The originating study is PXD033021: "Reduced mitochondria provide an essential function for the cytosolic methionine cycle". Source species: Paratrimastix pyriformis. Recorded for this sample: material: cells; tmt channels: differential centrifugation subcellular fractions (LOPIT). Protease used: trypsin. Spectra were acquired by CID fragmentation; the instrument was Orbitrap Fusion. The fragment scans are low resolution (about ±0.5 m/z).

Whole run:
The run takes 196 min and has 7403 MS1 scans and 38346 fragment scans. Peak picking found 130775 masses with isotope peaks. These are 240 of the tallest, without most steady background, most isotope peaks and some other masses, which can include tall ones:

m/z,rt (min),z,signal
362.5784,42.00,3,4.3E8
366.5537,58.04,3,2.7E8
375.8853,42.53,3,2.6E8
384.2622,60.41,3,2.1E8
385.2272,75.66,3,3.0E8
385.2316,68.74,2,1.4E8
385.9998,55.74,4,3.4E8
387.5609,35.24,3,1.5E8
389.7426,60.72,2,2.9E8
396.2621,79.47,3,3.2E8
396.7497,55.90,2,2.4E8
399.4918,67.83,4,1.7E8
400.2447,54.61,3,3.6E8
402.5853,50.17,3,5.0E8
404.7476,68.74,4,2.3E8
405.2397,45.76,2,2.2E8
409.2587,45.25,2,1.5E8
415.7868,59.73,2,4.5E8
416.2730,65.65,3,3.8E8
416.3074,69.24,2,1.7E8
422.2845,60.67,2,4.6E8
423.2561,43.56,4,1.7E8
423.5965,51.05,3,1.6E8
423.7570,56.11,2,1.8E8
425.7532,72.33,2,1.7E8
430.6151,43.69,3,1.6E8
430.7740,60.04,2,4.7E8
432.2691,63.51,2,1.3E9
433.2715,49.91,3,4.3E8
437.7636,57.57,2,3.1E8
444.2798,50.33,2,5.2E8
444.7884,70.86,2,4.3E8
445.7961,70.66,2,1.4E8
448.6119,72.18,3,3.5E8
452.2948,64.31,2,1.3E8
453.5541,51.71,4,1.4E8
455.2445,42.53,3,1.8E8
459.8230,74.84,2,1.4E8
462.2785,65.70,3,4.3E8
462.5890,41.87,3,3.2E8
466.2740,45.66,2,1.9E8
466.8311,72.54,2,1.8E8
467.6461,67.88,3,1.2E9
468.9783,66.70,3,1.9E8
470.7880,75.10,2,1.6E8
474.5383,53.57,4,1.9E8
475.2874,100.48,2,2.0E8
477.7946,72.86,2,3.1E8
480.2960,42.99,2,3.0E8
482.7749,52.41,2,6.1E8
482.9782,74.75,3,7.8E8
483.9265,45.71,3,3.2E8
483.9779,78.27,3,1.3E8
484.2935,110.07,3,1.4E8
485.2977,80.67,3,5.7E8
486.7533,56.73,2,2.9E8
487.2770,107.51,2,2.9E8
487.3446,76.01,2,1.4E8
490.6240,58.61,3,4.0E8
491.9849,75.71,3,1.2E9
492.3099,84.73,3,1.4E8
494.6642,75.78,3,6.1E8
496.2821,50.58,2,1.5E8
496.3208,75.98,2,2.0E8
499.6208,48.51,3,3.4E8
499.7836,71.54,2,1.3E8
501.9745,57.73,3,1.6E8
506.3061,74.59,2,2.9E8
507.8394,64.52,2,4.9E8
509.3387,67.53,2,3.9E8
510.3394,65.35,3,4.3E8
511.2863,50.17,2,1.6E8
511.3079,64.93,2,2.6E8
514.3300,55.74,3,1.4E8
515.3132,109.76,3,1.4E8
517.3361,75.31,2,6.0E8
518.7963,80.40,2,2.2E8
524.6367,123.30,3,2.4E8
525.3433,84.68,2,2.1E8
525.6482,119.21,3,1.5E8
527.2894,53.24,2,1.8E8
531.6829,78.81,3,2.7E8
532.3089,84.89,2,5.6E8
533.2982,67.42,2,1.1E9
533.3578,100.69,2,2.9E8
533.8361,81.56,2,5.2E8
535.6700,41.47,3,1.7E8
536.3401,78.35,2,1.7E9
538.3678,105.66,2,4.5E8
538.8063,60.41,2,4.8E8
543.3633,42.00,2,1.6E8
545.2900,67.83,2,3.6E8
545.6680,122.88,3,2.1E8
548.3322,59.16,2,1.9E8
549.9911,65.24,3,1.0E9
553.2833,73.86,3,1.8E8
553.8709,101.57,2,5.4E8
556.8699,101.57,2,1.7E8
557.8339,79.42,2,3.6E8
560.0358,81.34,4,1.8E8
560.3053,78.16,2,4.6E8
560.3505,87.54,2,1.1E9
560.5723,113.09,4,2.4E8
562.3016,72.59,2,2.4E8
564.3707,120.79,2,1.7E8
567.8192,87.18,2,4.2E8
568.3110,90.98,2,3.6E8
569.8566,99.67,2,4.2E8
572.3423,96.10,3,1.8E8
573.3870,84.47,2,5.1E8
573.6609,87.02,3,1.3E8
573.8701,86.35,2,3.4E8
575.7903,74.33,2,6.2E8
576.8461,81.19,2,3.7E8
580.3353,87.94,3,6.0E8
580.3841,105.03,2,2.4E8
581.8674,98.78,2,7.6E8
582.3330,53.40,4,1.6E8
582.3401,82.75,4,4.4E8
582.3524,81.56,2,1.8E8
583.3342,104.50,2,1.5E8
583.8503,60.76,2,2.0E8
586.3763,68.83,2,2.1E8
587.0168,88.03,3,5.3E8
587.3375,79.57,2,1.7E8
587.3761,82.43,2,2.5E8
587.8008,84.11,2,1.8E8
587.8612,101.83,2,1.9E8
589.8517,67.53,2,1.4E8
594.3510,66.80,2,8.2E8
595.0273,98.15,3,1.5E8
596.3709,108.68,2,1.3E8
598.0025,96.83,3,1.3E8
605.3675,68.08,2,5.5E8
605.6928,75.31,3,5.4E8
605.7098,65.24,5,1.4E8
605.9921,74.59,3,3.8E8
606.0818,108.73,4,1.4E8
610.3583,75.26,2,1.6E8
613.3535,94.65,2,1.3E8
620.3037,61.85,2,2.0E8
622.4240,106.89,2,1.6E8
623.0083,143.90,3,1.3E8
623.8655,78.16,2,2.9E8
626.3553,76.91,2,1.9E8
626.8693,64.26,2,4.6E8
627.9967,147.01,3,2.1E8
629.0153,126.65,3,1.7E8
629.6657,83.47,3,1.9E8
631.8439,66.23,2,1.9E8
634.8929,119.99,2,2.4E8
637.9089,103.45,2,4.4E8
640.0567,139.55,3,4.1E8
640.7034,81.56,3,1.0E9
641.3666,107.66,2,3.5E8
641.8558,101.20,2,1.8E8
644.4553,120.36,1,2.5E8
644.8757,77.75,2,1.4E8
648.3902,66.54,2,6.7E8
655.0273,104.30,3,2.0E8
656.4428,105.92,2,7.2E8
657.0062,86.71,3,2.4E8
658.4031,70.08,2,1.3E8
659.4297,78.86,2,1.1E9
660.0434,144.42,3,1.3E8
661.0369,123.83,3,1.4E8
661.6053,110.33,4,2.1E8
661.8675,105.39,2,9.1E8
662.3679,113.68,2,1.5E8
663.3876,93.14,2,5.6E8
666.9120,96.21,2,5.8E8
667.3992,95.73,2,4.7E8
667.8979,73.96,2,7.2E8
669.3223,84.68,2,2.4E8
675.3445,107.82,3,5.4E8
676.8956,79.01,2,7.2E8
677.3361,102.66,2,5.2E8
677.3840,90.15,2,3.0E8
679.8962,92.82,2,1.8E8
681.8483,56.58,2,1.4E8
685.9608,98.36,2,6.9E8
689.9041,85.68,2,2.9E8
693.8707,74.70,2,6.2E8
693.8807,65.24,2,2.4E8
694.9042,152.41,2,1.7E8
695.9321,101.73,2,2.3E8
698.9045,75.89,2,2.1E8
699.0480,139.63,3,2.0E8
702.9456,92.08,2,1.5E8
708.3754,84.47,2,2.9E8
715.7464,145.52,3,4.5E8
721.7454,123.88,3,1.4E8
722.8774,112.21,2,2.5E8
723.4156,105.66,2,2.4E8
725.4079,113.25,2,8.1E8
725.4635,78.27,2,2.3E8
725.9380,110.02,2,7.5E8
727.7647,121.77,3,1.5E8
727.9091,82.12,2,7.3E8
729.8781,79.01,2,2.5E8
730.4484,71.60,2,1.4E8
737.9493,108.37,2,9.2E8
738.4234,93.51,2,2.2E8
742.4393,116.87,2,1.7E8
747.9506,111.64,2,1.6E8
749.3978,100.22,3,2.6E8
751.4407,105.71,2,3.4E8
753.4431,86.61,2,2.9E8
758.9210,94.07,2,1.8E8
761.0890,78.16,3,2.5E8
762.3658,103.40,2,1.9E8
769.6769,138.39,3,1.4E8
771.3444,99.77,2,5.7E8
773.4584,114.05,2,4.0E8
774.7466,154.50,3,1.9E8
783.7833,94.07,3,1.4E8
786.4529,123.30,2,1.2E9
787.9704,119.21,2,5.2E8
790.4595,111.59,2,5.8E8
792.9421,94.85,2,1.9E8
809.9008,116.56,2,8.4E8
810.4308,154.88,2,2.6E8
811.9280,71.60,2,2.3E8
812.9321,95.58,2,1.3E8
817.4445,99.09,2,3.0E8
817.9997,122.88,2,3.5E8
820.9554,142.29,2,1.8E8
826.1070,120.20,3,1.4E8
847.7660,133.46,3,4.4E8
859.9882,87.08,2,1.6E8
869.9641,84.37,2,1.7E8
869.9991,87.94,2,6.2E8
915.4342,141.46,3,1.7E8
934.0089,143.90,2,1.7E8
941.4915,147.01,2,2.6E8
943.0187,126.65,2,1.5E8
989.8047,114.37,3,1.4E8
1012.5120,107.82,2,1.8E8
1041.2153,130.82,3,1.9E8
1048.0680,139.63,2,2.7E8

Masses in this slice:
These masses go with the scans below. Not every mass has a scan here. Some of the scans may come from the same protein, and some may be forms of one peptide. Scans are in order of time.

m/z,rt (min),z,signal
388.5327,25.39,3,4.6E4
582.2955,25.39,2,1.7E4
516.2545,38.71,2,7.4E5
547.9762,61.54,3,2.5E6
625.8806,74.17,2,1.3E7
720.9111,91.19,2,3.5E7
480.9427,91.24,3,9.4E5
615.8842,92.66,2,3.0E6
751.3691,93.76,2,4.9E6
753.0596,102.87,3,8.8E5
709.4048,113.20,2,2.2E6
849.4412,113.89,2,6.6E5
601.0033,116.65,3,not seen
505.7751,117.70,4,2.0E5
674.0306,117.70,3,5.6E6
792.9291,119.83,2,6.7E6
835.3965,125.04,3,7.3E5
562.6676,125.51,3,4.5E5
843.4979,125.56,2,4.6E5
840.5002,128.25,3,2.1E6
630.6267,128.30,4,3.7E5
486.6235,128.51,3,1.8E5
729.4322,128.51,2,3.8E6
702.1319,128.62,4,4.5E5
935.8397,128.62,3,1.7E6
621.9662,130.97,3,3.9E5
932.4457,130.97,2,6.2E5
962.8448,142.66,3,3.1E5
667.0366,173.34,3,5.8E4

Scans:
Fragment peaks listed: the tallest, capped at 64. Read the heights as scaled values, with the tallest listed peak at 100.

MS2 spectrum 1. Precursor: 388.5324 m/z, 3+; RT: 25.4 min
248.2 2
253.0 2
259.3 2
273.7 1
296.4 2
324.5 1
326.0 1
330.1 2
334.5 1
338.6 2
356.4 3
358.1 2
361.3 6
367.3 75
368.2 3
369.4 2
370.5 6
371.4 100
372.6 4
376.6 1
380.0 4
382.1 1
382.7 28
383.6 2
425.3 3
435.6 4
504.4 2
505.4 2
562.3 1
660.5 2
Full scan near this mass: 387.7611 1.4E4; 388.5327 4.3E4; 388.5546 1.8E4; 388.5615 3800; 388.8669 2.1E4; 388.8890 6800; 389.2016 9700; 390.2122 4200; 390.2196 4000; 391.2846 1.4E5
Top candidate: [+229.1629]-QM[+15.9949]PHSYR
Certainty: fairly high, 90%
Alternative assignments: none found
From: SH3 domain-containing protein (PAPYR_6438, A0ABQ8UF51)
Fragment matches:
  382.7 precursor-H2O+++
  370.5 b4++
  425.3 y3

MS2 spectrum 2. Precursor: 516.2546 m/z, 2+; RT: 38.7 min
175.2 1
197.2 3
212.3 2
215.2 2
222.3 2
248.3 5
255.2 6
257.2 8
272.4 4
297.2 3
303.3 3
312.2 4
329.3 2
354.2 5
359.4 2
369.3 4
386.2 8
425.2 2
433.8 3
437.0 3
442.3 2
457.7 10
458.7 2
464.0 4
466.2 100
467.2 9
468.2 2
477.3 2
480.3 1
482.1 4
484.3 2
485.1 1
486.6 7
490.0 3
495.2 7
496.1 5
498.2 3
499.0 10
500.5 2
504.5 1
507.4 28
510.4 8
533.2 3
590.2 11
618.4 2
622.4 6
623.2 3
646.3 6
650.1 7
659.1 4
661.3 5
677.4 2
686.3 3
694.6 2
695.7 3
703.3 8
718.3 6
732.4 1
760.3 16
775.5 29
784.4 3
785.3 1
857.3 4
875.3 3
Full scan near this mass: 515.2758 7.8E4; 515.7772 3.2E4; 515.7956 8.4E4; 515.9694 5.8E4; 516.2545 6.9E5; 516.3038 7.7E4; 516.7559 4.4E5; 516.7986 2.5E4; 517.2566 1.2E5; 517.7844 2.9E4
Top candidate: not identified

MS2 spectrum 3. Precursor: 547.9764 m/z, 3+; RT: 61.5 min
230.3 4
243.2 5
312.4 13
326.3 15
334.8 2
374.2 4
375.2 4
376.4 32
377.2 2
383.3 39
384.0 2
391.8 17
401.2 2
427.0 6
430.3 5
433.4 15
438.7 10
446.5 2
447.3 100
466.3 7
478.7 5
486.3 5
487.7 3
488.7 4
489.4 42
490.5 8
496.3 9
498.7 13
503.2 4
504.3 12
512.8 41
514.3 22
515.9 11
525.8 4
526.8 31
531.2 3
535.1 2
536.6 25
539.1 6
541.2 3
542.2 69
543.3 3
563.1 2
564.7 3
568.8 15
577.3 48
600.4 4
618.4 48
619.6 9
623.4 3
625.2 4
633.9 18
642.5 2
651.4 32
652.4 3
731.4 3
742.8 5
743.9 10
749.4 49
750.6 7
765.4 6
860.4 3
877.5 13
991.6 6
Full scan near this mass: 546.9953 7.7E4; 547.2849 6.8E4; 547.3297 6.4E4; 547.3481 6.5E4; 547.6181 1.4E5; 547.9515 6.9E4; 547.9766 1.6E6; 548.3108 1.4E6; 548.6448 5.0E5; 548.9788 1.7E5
Top candidate: [+229.1629]-GNLHNQMELK[+229.1629]
Certainty: high, 99%
Alternative assignments: none found
From: SH3 domain-containing protein (PAPYR_6438, A0ABQ8UF51)
Fragment matches:
  447.3 b6++
  542.2 precursor-H2O+++
  749.4 y4
  618.4 y3
  577.3 b8++
  489.4 y2
  512.8 b7++
  383.3 b5++ or b2-H2O
  651.4 b4
  376.4 y1
  514.3 b3
  633.9 b9++
  326.3 b4++
  568.8 b8-NH3++ or b8-H2O++
  877.5 y5
  619.6 y3 isotope
  496.3 y6++ or b3-H2O
  490.5 y2 isotope
  750.6 y4 isotope
  765.4 b5
  991.6 y6
  486.3 a3
  600.4 y3-H2O
  652.4 b4 isotope
  377.2 y1 isotope
  401.2 b2

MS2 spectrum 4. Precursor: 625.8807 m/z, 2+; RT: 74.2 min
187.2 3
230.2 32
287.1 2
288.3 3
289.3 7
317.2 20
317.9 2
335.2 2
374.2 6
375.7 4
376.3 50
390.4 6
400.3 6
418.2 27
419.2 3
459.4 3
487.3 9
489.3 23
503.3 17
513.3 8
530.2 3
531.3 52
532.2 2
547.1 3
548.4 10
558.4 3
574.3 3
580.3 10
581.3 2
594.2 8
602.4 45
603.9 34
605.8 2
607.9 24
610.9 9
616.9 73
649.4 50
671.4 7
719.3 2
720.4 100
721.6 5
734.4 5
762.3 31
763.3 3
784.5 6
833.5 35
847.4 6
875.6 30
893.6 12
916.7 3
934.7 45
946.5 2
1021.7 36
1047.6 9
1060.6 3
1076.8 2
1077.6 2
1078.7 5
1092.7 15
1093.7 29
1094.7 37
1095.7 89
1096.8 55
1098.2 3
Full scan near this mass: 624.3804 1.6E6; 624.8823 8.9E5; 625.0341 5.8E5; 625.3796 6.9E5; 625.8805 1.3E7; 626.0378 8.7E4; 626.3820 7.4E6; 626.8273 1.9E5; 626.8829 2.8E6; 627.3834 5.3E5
Top candidate: [+229.1629]-STIAC[+57.0215]IK[+229.1629]
Certainty: high, 99%
Alternative assignments: none found
From: SH3 domain-containing protein (PAPYR_6438, A0ABQ8UF51)
Fragment matches:
  720.4 y4
  616.9 precursor-H2O++
  531.3 b3
  649.4 y3
  376.3 y1
  934.7 y6
  602.4 b4
  833.5 y5
  762.3 b5
  875.6 b6
  418.2 b2
  489.3 y2
  317.2 b1
  503.3 a3
  513.3 b3-H2O
  289.3 a1
  390.4 a2
  400.3 b2-H2O
  721.6 y4 isotope
  763.3 b5 isotope
  419.2 b2 isotope
  916.7 y6-H2O
  532.2 b3 isotope

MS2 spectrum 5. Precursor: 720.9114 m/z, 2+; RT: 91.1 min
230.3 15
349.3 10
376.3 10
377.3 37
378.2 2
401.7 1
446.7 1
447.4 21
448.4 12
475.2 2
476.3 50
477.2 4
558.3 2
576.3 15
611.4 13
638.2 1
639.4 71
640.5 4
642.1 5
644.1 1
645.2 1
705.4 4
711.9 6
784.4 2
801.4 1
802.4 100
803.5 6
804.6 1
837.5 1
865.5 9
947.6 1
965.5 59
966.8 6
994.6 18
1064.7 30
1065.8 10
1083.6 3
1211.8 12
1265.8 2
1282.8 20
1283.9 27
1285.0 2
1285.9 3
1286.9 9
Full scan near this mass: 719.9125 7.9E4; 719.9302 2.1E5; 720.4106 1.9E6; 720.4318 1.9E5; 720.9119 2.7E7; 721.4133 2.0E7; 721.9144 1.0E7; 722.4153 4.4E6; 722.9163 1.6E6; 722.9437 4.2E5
Top candidate: [+229.1629]-FVYPEEAK[+229.1629]
Certainty: high, 99%
Alternative assignments: none found
From: Rho-related protein rac1A (PAPYR_7226, A0ABQ8UJ44)
Fragment matches:
  802.4 y5
  639.4 b3
  965.5 y6
  476.3 b2
  377.3 b1
  1064.7 y7
  447.4 y2
  994.6 b6
  576.3 y3
  611.4 a3
  376.3 y1
  349.3 a1
  1065.8 y7 isotope
  865.5 b5
  803.5 y5 isotope
  711.9 precursor-H2O++
  640.5 b3 isotope
  705.4 y4
  477.2 b2 isotope
  784.4 y5-H2O
  378.2 b1 isotope
  947.6 y6-H2O

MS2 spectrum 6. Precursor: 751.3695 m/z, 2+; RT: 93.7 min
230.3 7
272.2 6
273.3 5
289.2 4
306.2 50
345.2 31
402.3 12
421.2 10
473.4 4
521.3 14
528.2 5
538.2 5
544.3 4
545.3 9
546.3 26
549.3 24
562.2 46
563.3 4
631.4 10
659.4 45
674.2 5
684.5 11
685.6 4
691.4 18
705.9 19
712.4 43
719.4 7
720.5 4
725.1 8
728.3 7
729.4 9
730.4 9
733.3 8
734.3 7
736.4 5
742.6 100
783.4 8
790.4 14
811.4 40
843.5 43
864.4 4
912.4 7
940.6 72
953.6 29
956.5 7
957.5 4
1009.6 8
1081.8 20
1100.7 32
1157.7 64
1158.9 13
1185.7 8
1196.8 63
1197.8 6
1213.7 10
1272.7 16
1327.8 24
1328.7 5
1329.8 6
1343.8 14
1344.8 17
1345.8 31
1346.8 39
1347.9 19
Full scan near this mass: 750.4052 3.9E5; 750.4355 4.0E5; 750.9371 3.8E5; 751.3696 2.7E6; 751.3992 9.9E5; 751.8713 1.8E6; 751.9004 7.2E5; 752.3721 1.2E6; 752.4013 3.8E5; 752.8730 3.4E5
Top candidate: [+229.1629]-DGFYVEC[+57.0215]LNR
Certainty: high, 99%
Alternative assignments: none found
From: Serine/threonine-protein phosphatase (PAPYR_7373, A0ABQ8UFR1)
Fragment matches:
  742.6 precursor-H2O++
  940.6 b6
  1157.7 y9
  562.2 y4
  712.4 b4
  811.4 b5
  1100.7 y8
  345.2 b1
  953.6 y7
  1327.8 b9
  549.3 b3
  691.4 y5
  790.4 y6
  521.3 a3
  402.3 y3 or b2
  684.5 a4
  1213.7 b8
  545.3 y4-NH3
  1185.7 a8
  783.4 a5
  272.2 y2-NH3
  1328.7 b9 isotope
  289.2 y2
  563.3 y4 isotope
  544.3 y4-H2O

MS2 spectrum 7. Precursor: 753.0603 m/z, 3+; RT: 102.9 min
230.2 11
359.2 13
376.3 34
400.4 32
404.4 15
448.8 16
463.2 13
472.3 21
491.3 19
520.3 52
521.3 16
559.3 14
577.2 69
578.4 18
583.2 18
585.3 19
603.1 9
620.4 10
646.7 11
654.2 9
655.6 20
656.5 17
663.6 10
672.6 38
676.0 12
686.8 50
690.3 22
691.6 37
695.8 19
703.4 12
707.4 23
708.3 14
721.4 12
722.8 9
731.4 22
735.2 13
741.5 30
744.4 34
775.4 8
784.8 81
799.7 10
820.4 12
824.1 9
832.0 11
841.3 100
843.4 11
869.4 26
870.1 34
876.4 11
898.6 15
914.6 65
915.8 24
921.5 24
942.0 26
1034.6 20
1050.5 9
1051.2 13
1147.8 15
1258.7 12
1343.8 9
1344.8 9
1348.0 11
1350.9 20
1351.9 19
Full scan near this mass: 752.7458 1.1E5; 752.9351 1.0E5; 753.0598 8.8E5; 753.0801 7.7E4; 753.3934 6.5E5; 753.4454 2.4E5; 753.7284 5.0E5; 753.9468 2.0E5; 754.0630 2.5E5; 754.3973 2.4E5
Top candidate: [+229.1629]-AVPSASTAPLDAADAIGGSGGSR
Certainty: fairly high, 90%
Alternative assignments: none found
From: Serine/threonine-protein phosphatase (PAPYR_7373, A0ABQ8UFR1)
Fragment matches:
  841.3 b16++
  784.8 b15++
  577.2 y7
  914.6 b8
  520.3 y6
  672.6 y15++
  691.6 b13++
  376.3 y4
  400.4 b2
  915.8 b8 isotope
  578.4 y7 isotope
  521.3 y6 isotope
  463.2 y5
  359.2 y4-NH3
  876.4 y10
  620.4 b11++
  663.6 y15-H2O++
  1344.8 y15 isotope
  1343.8 y15

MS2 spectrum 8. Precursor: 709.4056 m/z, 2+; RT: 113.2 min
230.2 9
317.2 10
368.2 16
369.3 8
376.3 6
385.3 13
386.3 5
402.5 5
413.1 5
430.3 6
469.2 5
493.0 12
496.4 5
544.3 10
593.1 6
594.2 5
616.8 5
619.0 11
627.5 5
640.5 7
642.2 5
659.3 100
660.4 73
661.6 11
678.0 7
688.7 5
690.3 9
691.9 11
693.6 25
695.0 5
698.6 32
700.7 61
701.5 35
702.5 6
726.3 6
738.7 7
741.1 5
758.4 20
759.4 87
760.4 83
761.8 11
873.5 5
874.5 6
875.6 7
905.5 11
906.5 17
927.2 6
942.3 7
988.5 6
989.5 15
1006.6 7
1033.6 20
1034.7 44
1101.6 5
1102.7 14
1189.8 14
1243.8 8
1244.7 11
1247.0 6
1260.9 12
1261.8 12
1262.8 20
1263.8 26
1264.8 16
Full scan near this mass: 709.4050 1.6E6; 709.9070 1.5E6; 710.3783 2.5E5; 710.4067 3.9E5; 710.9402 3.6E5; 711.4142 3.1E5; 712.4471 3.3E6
Top candidate: [+229.1629]-SLNDVFQPLR
Certainty: high, 99%
Alternative assignments: none found
From: SH3 domain-containing protein (PAPYR_6438, A0ABQ8UF51)
Fragment matches:
  659.3 b4
  759.4 y6
  660.4 y5
  700.7 precursor-H2O++
  758.4 b5
  1033.6 b7
  368.2 y3-NH3
  385.3 y3
  905.5 b6
  317.2 b1
  544.3 b3
  1243.8 b9
  988.5 y8
  874.5 y7
  430.3 b2
  642.2 b4-NH3
  1101.6 y9
  386.3 y3 isotope

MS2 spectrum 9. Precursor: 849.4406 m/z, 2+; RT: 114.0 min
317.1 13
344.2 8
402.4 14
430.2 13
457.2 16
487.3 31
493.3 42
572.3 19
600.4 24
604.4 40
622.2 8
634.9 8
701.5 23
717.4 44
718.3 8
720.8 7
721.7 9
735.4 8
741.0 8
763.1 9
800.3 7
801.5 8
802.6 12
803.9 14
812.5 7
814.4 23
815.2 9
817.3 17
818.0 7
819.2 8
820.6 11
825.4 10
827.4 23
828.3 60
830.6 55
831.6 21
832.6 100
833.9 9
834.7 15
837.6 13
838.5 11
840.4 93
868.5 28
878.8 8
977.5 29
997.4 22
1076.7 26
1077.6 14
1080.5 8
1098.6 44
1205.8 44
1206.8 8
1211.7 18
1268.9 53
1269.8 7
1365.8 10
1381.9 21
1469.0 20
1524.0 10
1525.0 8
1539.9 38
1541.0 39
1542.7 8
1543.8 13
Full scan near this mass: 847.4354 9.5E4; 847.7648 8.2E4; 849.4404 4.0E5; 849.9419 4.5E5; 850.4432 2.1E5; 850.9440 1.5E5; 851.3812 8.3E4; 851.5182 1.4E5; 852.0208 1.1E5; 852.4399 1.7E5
Top candidate: [+229.1629]-SLGLTEFVEC[+57.0215]SAR
Certainty: high, 99%
Alternative assignments: none found
From: Rho-related protein rac1A (PAPYR_7226, A0ABQ8UJ44)
Fragment matches:
  840.4 precursor-H2O++
  830.6 b6
  1268.9 y11
  1098.6 y9
  1205.8 b9
  493.3 y4
  604.4 y5-H2O
  487.3 b3
  977.5 b7
  868.5 y7
  1076.7 b8
  600.4 b4
  701.5 b5
  997.4 y8
  831.6 b6 isotope
  1381.9 y12
  1211.7 y10
  1077.6 b8 isotope
  402.4 a2
  430.2 b2
  317.1 b1
  1365.8 b10
  1524.0 b12
  622.2 y5
  1206.8 b9 isotope
  634.9 y11++
  1525.0 b12 isotope
  1080.5 y9-H2O
  1269.8 y11 isotope
  812.5 b6-H2O

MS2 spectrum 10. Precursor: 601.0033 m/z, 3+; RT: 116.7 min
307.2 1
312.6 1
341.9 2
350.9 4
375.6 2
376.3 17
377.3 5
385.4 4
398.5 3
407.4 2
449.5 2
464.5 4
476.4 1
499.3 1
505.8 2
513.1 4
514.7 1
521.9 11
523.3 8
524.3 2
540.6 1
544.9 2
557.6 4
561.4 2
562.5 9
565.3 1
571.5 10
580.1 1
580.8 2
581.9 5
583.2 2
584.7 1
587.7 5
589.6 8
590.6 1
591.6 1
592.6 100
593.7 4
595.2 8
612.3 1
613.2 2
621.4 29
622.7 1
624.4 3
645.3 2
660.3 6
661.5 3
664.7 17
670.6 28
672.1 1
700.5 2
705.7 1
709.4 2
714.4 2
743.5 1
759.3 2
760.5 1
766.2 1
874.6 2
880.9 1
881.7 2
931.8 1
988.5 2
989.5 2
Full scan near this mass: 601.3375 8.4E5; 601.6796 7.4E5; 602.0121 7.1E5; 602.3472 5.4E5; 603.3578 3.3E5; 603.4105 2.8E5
Relative to scan 8, the neutral mass is about 383.19 Da heavier. Recurring here: scan 8's y3, y5, y7 and y8.
Top candidate: [+229.1629]-FVHSLNDVFQPLR
Certainty: high, 99%
Alternative assignments: none found
From: SH3 domain-containing protein (PAPYR_6438, A0ABQ8UF51)
Fragment matches:
  521.9 b7++
  571.5 b8++
  562.5 b8-H2O++
  660.3 y5
  385.4 y3
  464.5 b6++
  350.9 b4++
  874.6 y7
  988.5 y8

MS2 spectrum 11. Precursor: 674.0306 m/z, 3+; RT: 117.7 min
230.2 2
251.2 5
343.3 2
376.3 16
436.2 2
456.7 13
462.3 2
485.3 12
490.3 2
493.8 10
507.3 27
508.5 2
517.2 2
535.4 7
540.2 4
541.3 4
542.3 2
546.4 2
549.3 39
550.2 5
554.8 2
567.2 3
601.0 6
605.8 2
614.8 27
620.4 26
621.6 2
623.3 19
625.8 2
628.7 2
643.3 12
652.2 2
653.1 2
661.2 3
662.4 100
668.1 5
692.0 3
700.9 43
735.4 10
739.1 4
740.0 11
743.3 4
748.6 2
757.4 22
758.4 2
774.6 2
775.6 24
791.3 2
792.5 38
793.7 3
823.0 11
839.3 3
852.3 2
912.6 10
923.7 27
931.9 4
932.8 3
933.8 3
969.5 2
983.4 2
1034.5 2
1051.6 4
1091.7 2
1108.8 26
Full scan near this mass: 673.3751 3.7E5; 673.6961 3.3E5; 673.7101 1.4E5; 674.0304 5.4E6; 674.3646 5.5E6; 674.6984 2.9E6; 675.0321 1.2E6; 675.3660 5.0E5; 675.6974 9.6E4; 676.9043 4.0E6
Top candidate: [+229.1629]-IFGDIHGQMGDLMK[+229.1629]
Certainty: high, 99%
Alternative assignments: none found
From: Serine/threonine-protein phosphatase (PAPYR_7373, A0ABQ8UFR1)
Fragment matches:
  662.4 b4
  700.9 b11++
  549.3 b8++
  792.5 y5
  507.3 y2
  923.7 y6
  620.4 y3
  775.6 b5
  623.3 y9++
  376.3 y1
  456.7 b6++
  485.3 b7++
  643.3 b10++
  823.0 b13++
  735.4 y4
  912.6 b6
  1051.6 y7
  793.7 y5 isotope
  1034.5 y7-NH3
  508.5 y2 isotope
  343.3 b1
  969.5 b7

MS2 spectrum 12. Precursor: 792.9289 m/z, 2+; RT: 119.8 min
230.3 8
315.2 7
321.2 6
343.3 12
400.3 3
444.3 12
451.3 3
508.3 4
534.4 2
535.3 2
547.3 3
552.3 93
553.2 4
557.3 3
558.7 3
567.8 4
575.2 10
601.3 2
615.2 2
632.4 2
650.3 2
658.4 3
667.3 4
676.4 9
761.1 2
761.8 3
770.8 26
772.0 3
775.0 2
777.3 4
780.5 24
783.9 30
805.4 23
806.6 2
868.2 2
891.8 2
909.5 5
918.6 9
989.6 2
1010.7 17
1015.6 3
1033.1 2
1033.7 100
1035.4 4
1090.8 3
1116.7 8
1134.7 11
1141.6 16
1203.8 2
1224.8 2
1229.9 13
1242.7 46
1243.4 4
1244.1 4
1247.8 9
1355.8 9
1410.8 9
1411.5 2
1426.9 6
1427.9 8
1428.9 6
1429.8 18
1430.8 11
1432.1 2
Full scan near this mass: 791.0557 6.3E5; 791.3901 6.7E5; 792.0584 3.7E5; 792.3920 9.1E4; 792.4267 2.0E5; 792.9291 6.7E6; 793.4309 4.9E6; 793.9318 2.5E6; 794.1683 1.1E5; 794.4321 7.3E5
Top candidate: [+229.1629]-LTMTELDTIYR
Certainty: high, 99%
Alternative assignments: none found
From: SH3 domain-containing protein (PAPYR_6438, A0ABQ8UF51)
Fragment matches:
  1033.7 b7
  552.3 y4
  1242.7 y10
  783.9 precursor-H2O++
  780.5 y6
  805.4 b5
  1010.7 y8
  1141.6 y9
  1229.9 b9-H2O
  343.3 b1
  444.3 b2
  1134.7 b8
  575.2 b3
  1247.8 b9
  918.6 b6
  1410.8 b10
  676.4 b4
  1116.7 b8-H2O
  315.2 a1
  321.2 y2-NH3
  909.5 y7
  553.2 y4 isotope
  667.3 y5
  658.4 b4-H2O
  547.3 a3
  451.3 y3
  1015.6 b7-H2O
  557.3 b3-H2O
  534.4 y4-H2O
  650.3 y5-NH3

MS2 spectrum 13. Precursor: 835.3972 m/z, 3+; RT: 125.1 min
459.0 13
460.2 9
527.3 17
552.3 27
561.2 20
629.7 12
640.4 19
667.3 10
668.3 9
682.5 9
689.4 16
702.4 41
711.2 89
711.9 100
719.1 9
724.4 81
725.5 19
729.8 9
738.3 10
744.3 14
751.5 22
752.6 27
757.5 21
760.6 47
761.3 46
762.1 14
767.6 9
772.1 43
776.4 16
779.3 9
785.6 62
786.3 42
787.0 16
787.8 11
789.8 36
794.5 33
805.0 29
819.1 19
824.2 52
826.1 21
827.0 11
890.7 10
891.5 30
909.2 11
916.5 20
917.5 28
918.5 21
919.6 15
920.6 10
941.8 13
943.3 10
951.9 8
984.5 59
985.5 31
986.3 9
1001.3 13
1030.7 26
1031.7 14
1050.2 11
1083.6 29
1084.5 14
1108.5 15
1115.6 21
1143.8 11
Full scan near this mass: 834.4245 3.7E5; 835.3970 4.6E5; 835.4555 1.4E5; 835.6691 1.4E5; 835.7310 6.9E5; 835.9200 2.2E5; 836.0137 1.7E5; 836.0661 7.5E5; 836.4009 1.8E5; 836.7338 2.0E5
Top candidate: [+229.1629]-C[+57.0215]GNPVTDGNNYVFLGDYVDR
Certainty: fairly high, 90%
Alternative assignments: none found
From: Serine/threonine-protein phosphatase (PAPYR_7373, A0ABQ8UFR1)
Fragment matches:
  711.2 b11++
  724.4 y6
  984.5 y8
  824.2 y14++
  761.3 b12++
  702.4 b11-H2O++
  985.5 y8 isotope
  1083.6 y9
  552.3 y4
  757.5 b5
  725.5 y6 isotope
  640.4 b4-H2O
  1084.5 y9 isotope
  667.3 y5

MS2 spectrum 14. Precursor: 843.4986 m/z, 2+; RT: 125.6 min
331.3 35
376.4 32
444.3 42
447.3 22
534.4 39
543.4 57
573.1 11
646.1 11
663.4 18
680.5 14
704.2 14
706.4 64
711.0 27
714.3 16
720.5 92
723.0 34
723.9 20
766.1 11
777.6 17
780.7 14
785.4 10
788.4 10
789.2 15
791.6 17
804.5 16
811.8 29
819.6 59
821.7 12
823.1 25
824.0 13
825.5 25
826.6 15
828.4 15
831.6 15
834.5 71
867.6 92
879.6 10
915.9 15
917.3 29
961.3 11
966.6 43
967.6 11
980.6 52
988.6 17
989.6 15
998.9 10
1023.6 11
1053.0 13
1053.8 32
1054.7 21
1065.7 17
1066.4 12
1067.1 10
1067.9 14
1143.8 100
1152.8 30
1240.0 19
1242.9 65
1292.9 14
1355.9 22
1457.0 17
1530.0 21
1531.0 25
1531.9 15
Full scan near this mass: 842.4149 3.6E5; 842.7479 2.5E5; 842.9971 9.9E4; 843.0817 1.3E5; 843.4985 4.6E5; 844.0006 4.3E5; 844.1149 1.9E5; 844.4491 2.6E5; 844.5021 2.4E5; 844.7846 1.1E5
Top candidate: [+229.1629]-TIVYLFGESAK[+229.1629]
Certainty: high, 99%
Alternative assignments: none found
From: Serine/threonine-protein phosphatase (PAPYR_7373, A0ABQ8UFR1)
Fragment matches:
  1143.8 y8
  720.5 y5
  867.6 y6
  834.5 precursor-H2O++
  1242.9 y9
  706.4 b4
  819.6 b5
  543.4 b3
  980.6 y7
  966.6 b6
  444.3 b2
  534.4 y3
  331.3 b1
  376.4 y1
  1152.8 b8
  447.3 y2
  1355.9 y10
  663.4 y4
  1292.9 b10-H2O
  1023.6 b7
  967.6 b6 isotope

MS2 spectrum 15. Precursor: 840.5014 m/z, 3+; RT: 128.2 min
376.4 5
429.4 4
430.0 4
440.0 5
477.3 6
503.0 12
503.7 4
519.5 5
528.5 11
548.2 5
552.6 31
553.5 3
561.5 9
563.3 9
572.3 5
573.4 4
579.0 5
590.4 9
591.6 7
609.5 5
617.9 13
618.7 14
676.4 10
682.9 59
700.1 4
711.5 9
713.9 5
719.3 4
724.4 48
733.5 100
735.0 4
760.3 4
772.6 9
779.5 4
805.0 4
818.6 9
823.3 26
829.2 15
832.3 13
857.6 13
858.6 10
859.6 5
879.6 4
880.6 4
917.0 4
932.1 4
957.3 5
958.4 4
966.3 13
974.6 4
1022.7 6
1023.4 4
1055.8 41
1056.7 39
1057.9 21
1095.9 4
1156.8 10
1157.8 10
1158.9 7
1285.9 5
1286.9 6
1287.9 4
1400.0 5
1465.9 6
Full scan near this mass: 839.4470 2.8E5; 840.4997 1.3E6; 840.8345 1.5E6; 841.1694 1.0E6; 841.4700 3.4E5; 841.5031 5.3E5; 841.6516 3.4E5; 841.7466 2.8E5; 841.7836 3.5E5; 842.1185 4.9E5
Top candidate: [+229.1629]-ELHGLVGSVLETPTPAVLTK[+229.1629]
Certainty: high, 99%
Alternative assignments: none found
From: SH3 domain-containing protein (PAPYR_6438, A0ABQ8UF51)
Fragment matches:
  682.9 b11++
  1055.8 y8
  552.6 b9-H2O++
  823.3 b14-H2O++
  857.6 y6
  832.3 b14++
  617.9 b10++
  528.5 y8++
  1156.8 y9
  561.5 b9++
  590.4 y3
  772.6 b13-H2O++
  1022.7 b8
  477.3 y2
  579.0 y9++
  376.4 y1
  440.0 b6++
  609.5 b3
  1285.9 y10
  429.4 y6++
  700.1 y11++
  779.5 b5

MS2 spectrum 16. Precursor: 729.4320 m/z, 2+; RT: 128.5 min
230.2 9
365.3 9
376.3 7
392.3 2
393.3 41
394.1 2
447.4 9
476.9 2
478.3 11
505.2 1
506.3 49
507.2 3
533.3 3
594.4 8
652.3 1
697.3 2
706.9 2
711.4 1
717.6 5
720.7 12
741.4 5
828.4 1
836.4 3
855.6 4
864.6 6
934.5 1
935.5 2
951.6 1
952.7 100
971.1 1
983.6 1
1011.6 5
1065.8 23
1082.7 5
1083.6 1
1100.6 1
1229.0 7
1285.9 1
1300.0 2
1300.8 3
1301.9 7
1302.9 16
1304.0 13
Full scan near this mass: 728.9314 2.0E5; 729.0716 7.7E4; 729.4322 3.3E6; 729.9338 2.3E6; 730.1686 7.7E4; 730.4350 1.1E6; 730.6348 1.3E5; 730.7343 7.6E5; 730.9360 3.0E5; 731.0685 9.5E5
Top candidate: [+229.1629]-YLPNFFAK[+229.1629]
Certainty: high, 99%
Alternative assignments: none found
From: tRNA (guanine-N(7)-)-methyltransferase (PAPYR_2812, A0ABQ8UP76)
Fragment matches:
  952.7 y6
  506.3 b2
  393.3 b1
  1065.8 y7
  720.7 precursor-H2O++
  478.3 a2
  447.4 y2
  365.3 a1
  594.4 y3
  376.3 y1
  864.6 b5
  1082.7 b7
  717.6 b4
  741.4 y4
  1011.6 b6
  855.6 y5
  533.3 y7++
  507.2 b2 isotope
  394.1 b1 isotope
  476.9 y6++
  1083.6 b7 isotope

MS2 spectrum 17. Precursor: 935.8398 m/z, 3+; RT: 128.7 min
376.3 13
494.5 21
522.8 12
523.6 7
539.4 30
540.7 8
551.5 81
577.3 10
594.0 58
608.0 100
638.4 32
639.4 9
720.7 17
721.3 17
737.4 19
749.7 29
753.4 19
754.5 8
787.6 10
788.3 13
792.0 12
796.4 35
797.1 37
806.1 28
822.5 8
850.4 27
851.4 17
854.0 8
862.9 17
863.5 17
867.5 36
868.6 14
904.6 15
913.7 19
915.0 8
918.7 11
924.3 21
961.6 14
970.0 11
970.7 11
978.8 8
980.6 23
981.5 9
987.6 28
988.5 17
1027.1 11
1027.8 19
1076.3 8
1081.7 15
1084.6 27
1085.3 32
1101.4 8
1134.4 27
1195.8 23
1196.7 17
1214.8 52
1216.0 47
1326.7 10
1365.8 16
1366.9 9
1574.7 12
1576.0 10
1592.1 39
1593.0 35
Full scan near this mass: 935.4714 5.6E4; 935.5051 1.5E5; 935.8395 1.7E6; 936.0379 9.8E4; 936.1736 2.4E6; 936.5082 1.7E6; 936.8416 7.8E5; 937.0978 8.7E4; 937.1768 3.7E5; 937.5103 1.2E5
Top candidate: [+229.1629]-TVFC[+57.0215]IHGGLPEGLNTLNDVYK[+229.1629]
Certainty: high, 99%
Alternative assignments: none found
From: Serine/threonine-protein phosphatase (PAPYR_7373, A0ABQ8UFR1)
Fragment matches:
  608.0 b9++
  551.5 b8++
  1214.8 b9
  1216.0 b9 isotope
  1592.1 y12
  867.5 y5
  1593.0 y12 isotope
  796.4 y12++
  638.4 y3
  539.4 y2
  749.7 b12++
  806.1 b13++
  987.6 b6
  1134.4 b19++
  1084.6 b18++
  980.6 y6
  1195.8 y8
  494.5 b6++
  753.4 y4
  737.4 b4
  913.7 b15++
  988.5 b6 isotope
  862.9 b14++
  721.3 b11++
  1365.8 y10
  904.6 b15-H2O++
  1081.7 y7
  868.6 y5 isotope
  376.3 y1
  522.8 b7++
  1027.1 b17++
  577.3 b3
  787.6 y12-H2O++
  1366.9 y10 isotope
  639.4 y3 isotope
  981.5 y6 isotope
  754.5 y4 isotope
  822.5 a5
  1101.4 b8
  978.8 y16++
  854.0 b14-H2O++

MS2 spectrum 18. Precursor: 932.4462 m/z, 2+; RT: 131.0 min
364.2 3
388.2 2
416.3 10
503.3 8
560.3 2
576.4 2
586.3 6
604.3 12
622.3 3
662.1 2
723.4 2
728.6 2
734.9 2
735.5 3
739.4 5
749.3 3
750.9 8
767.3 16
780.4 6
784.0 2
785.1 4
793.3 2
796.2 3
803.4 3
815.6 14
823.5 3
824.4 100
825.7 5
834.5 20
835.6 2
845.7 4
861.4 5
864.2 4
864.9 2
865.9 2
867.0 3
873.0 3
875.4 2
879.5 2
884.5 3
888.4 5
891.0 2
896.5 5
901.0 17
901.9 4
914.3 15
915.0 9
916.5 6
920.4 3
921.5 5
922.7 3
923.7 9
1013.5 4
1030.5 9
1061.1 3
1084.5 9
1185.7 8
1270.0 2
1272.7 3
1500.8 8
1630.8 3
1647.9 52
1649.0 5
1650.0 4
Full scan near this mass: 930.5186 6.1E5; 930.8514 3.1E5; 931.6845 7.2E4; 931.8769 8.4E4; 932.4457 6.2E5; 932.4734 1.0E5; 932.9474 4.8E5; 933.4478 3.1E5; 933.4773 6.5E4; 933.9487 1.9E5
Top candidate: [+229.1629]-TC[+57.0215]MLVSYTSNNFPT
Certainty: high, 99%
Alternative assignments: none found
From: Rho-related protein rac1A (PAPYR_7226, A0ABQ8UJ44)
Fragment matches:
  1647.9 b12
  834.5 b5
  604.3 b3-H2O
  1030.5 y9
  923.7 precursor-H2O++
  1084.5 b7
  1185.7 b8
  1500.8 b11
  780.4 y7
  921.5 b6
  1649.0 b12 isotope
  1013.5 y9-NH3
  364.2 y3
  922.7 b6 isotope
  622.3 b3
  735.5 b4
  1272.7 b9
  1630.8 b12-NH3
  835.6 b5 isotope

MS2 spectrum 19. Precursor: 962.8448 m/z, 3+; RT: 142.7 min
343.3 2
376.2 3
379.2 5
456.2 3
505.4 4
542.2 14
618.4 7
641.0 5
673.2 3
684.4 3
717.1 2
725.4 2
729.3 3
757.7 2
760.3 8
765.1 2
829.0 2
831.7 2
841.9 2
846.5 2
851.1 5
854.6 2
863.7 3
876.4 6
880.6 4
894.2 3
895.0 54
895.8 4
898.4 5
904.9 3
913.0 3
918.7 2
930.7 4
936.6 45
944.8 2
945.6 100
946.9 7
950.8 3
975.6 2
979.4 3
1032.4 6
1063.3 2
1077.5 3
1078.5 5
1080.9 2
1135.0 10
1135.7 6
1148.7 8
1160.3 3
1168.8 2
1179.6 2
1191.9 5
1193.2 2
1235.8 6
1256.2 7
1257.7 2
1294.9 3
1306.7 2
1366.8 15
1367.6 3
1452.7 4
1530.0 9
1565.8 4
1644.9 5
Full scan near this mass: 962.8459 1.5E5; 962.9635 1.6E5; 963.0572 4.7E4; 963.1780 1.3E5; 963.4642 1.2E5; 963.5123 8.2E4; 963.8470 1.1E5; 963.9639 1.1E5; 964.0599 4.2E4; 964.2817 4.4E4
Top candidate: [+229.1629]-HIVDLC[+57.0215]LAESTLENSEDILEK[+229.1629]
Certainty: high, 99%
Alternative assignments: none found
From: F-box domain-containing protein (PAPYR_7012, A0ABQ8UJS4)
Fragment matches:
  895.0 y14-H2O++
  1135.0 b18++
  760.3 y11++
  1256.2 b20++
  618.4 y3
  641.0 b9++
  1191.9 b19++
  1078.5 b17++
  505.4 y2
  376.2 y1
  913.0 b14++
  684.4 b10++
  846.5 y5
  975.6 y6

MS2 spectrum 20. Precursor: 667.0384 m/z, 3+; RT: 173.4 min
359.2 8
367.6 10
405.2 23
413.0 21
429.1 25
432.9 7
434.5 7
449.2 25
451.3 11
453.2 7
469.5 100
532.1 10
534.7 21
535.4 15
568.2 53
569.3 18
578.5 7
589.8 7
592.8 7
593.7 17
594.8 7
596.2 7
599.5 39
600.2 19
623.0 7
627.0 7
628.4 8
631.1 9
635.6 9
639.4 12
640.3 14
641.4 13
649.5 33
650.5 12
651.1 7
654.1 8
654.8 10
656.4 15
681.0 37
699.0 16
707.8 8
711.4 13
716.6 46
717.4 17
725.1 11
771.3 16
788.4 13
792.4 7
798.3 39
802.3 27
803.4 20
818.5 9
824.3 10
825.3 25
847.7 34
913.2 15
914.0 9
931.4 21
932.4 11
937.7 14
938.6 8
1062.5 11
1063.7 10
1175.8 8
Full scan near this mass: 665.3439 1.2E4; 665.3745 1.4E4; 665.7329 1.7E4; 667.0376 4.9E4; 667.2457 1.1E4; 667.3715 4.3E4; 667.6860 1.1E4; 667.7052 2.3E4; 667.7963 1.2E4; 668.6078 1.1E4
Top candidate: [+229.1629]-IISPALLMEYAYVMR
Certainty: high, 99%
Alternative assignments: none found
From: tRNA (guanine-N(7)-)-methyltransferase (PAPYR_2812, A0ABQ8UP76)
Fragment matches:
  469.5 b7++
  568.2 y4
  716.6 b11++
  599.5 b9++
  798.3 b12++
  681.0 b10++
  847.7 b13++
  802.3 y6
  405.2 y3
  931.4 y7
  534.7 b8++
  569.3 y4 isotope
  913.2 b14++
  937.7 b7
  640.3 b4
  711.4 b5
  639.4 y5
  1062.5 y8
  932.4 y7 isotope
  532.1 y8++
  938.6 b7 isotope

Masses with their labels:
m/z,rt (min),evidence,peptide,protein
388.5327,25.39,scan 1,[+229.1629]-QM[+15.9949]PHSYR,SH3 domain-containing protein (A0ABQ8UF51)
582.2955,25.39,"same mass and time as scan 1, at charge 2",[+229.1629]-QM[+15.9949]PHSYR,SH3 domain-containing protein (A0ABQ8UF51)
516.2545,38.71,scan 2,unknown,-
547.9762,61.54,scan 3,[+229.1629]-GNLHNQMELK[+229.1629],SH3 domain-containing protein (A0ABQ8UF51)
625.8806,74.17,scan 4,[+229.1629]-STIAC[+57.0215]IK[+229.1629],SH3 domain-containing protein (A0ABQ8UF51)
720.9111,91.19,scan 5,[+229.1629]-FVYPEEAK[+229.1629],Rho-related protein rac1A (A0ABQ8UJ44)
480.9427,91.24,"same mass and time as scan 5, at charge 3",[+229.1629]-FVYPEEAK[+229.1629],Rho-related protein rac1A (A0ABQ8UJ44)
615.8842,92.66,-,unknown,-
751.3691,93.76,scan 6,[+229.1629]-DGFYVEC[+57.0215]LNR,Serine/threonine-protein phosphatase (A0ABQ8UFR1)
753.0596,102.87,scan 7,[+229.1629]-AVPSASTAPLDAADAIGGSGGSR,Serine/threonine-protein phosphatase (A0ABQ8UFR1)
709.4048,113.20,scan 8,[+229.1629]-SLNDVFQPLR,SH3 domain-containing protein (A0ABQ8UF51)
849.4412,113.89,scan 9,[+229.1629]-SLGLTEFVEC[+57.0215]SAR,Rho-related protein rac1A (A0ABQ8UJ44)
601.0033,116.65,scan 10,[+229.1629]-FVHSLNDVFQPLR,SH3 domain-containing protein (A0ABQ8UF51)
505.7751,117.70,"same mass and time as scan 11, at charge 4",[+229.1629]-IFGDIHGQMGDLMK[+229.1629],Serine/threonine-protein phosphatase (A0ABQ8UFR1)
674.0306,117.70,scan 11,[+229.1629]-IFGDIHGQMGDLMK[+229.1629],Serine/threonine-protein phosphatase (A0ABQ8UFR1)
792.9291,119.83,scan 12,[+229.1629]-LTMTELDTIYR,SH3 domain-containing protein (A0ABQ8UF51)
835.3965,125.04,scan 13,[+229.1629]-C[+57.0215]GNPVTDGNNYVFLGDYVDR,Serine/threonine-protein phosphatase (A0ABQ8UFR1)
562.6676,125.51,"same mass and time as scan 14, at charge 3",[+229.1629]-TIVYLFGESAK[+229.1629],Serine/threonine-protein phosphatase (A0ABQ8UFR1)
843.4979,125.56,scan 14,[+229.1629]-TIVYLFGESAK[+229.1629],Serine/threonine-protein phosphatase (A0ABQ8UFR1)
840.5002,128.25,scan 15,[+229.1629]-ELHGLVGSVLETPTPAVLTK[+229.1629],SH3 domain-containing protein (A0ABQ8UF51)
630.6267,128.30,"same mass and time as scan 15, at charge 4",[+229.1629]-ELHGLVGSVLETPTPAVLTK[+229.1629],SH3 domain-containing protein (A0ABQ8UF51)
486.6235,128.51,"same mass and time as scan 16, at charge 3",[+229.1629]-YLPNFFAK[+229.1629],tRNA (guanine-N(7)-)-methyltransferase (A0ABQ8UP76)
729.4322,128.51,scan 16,[+229.1629]-YLPNFFAK[+229.1629],tRNA (guanine-N(7)-)-methyltransferase (A0ABQ8UP76)
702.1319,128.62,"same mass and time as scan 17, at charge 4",[+229.1629]-TVFC[+57.0215]IHGGLPEGLNTLNDVYK[+229.1629],Serine/threonine-protein phosphatase (A0ABQ8UFR1)
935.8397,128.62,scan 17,[+229.1629]-TVFC[+57.0215]IHGGLPEGLNTLNDVYK[+229.1629],Serine/threonine-protein phosphatase (A0ABQ8UFR1)
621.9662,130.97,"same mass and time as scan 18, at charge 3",[+229.1629]-TC[+57.0215]MLVSYTSNNFPT,Rho-related protein rac1A (A0ABQ8UJ44)
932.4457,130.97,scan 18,[+229.1629]-TC[+57.0215]MLVSYTSNNFPT,Rho-related protein rac1A (A0ABQ8UJ44)
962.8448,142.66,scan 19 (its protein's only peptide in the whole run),[+229.1629]-HIVDLC[+57.0215]LAESTLENSEDILEK[+229.1629],F-box domain-containing protein (A0ABQ8UJS4) (rests on one peptide)
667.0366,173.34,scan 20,[+229.1629]-IISPALLMEYAYVMR,tRNA (guanine-N(7)-)-methyltransferase (A0ABQ8UP76)

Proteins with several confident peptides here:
- Scans 1, 3, 4, 8, 10, 12 and 15: 7 peptides of SH3 domain-containing protein (PAPYR_6438, A0ABQ8UF51). These scans cover residues 1460-1466, 1546-1556, 1582-1601, 1703-1709, 1729-1741 and 1799-1808 of its 1843 residues.
- Scans 5, 9 and 18: 3 peptides of Rho-related protein rac1A (PAPYR_7226, A0ABQ8UJ44). These scans cover residues 25-38, 165-172 and 177-189 of its 222 residues.
- Scans 6, 7, 11, 13, 14 and 17: 6 peptides of Serine/threonine-protein phosphatase (PAPYR_7373, A0ABQ8UFR1). These scans cover residues 37-47, 335-357, 534-547, 552-571, 609-618 and 647-667 of its 844 residues.
- Scans 16 and 20: 2 peptides of tRNA (guanine-N(7)-)-methyltransferase (PAPYR_2812, A0ABQ8UP76). These scans cover residues 188-195 and 219-233 of its 335 residues.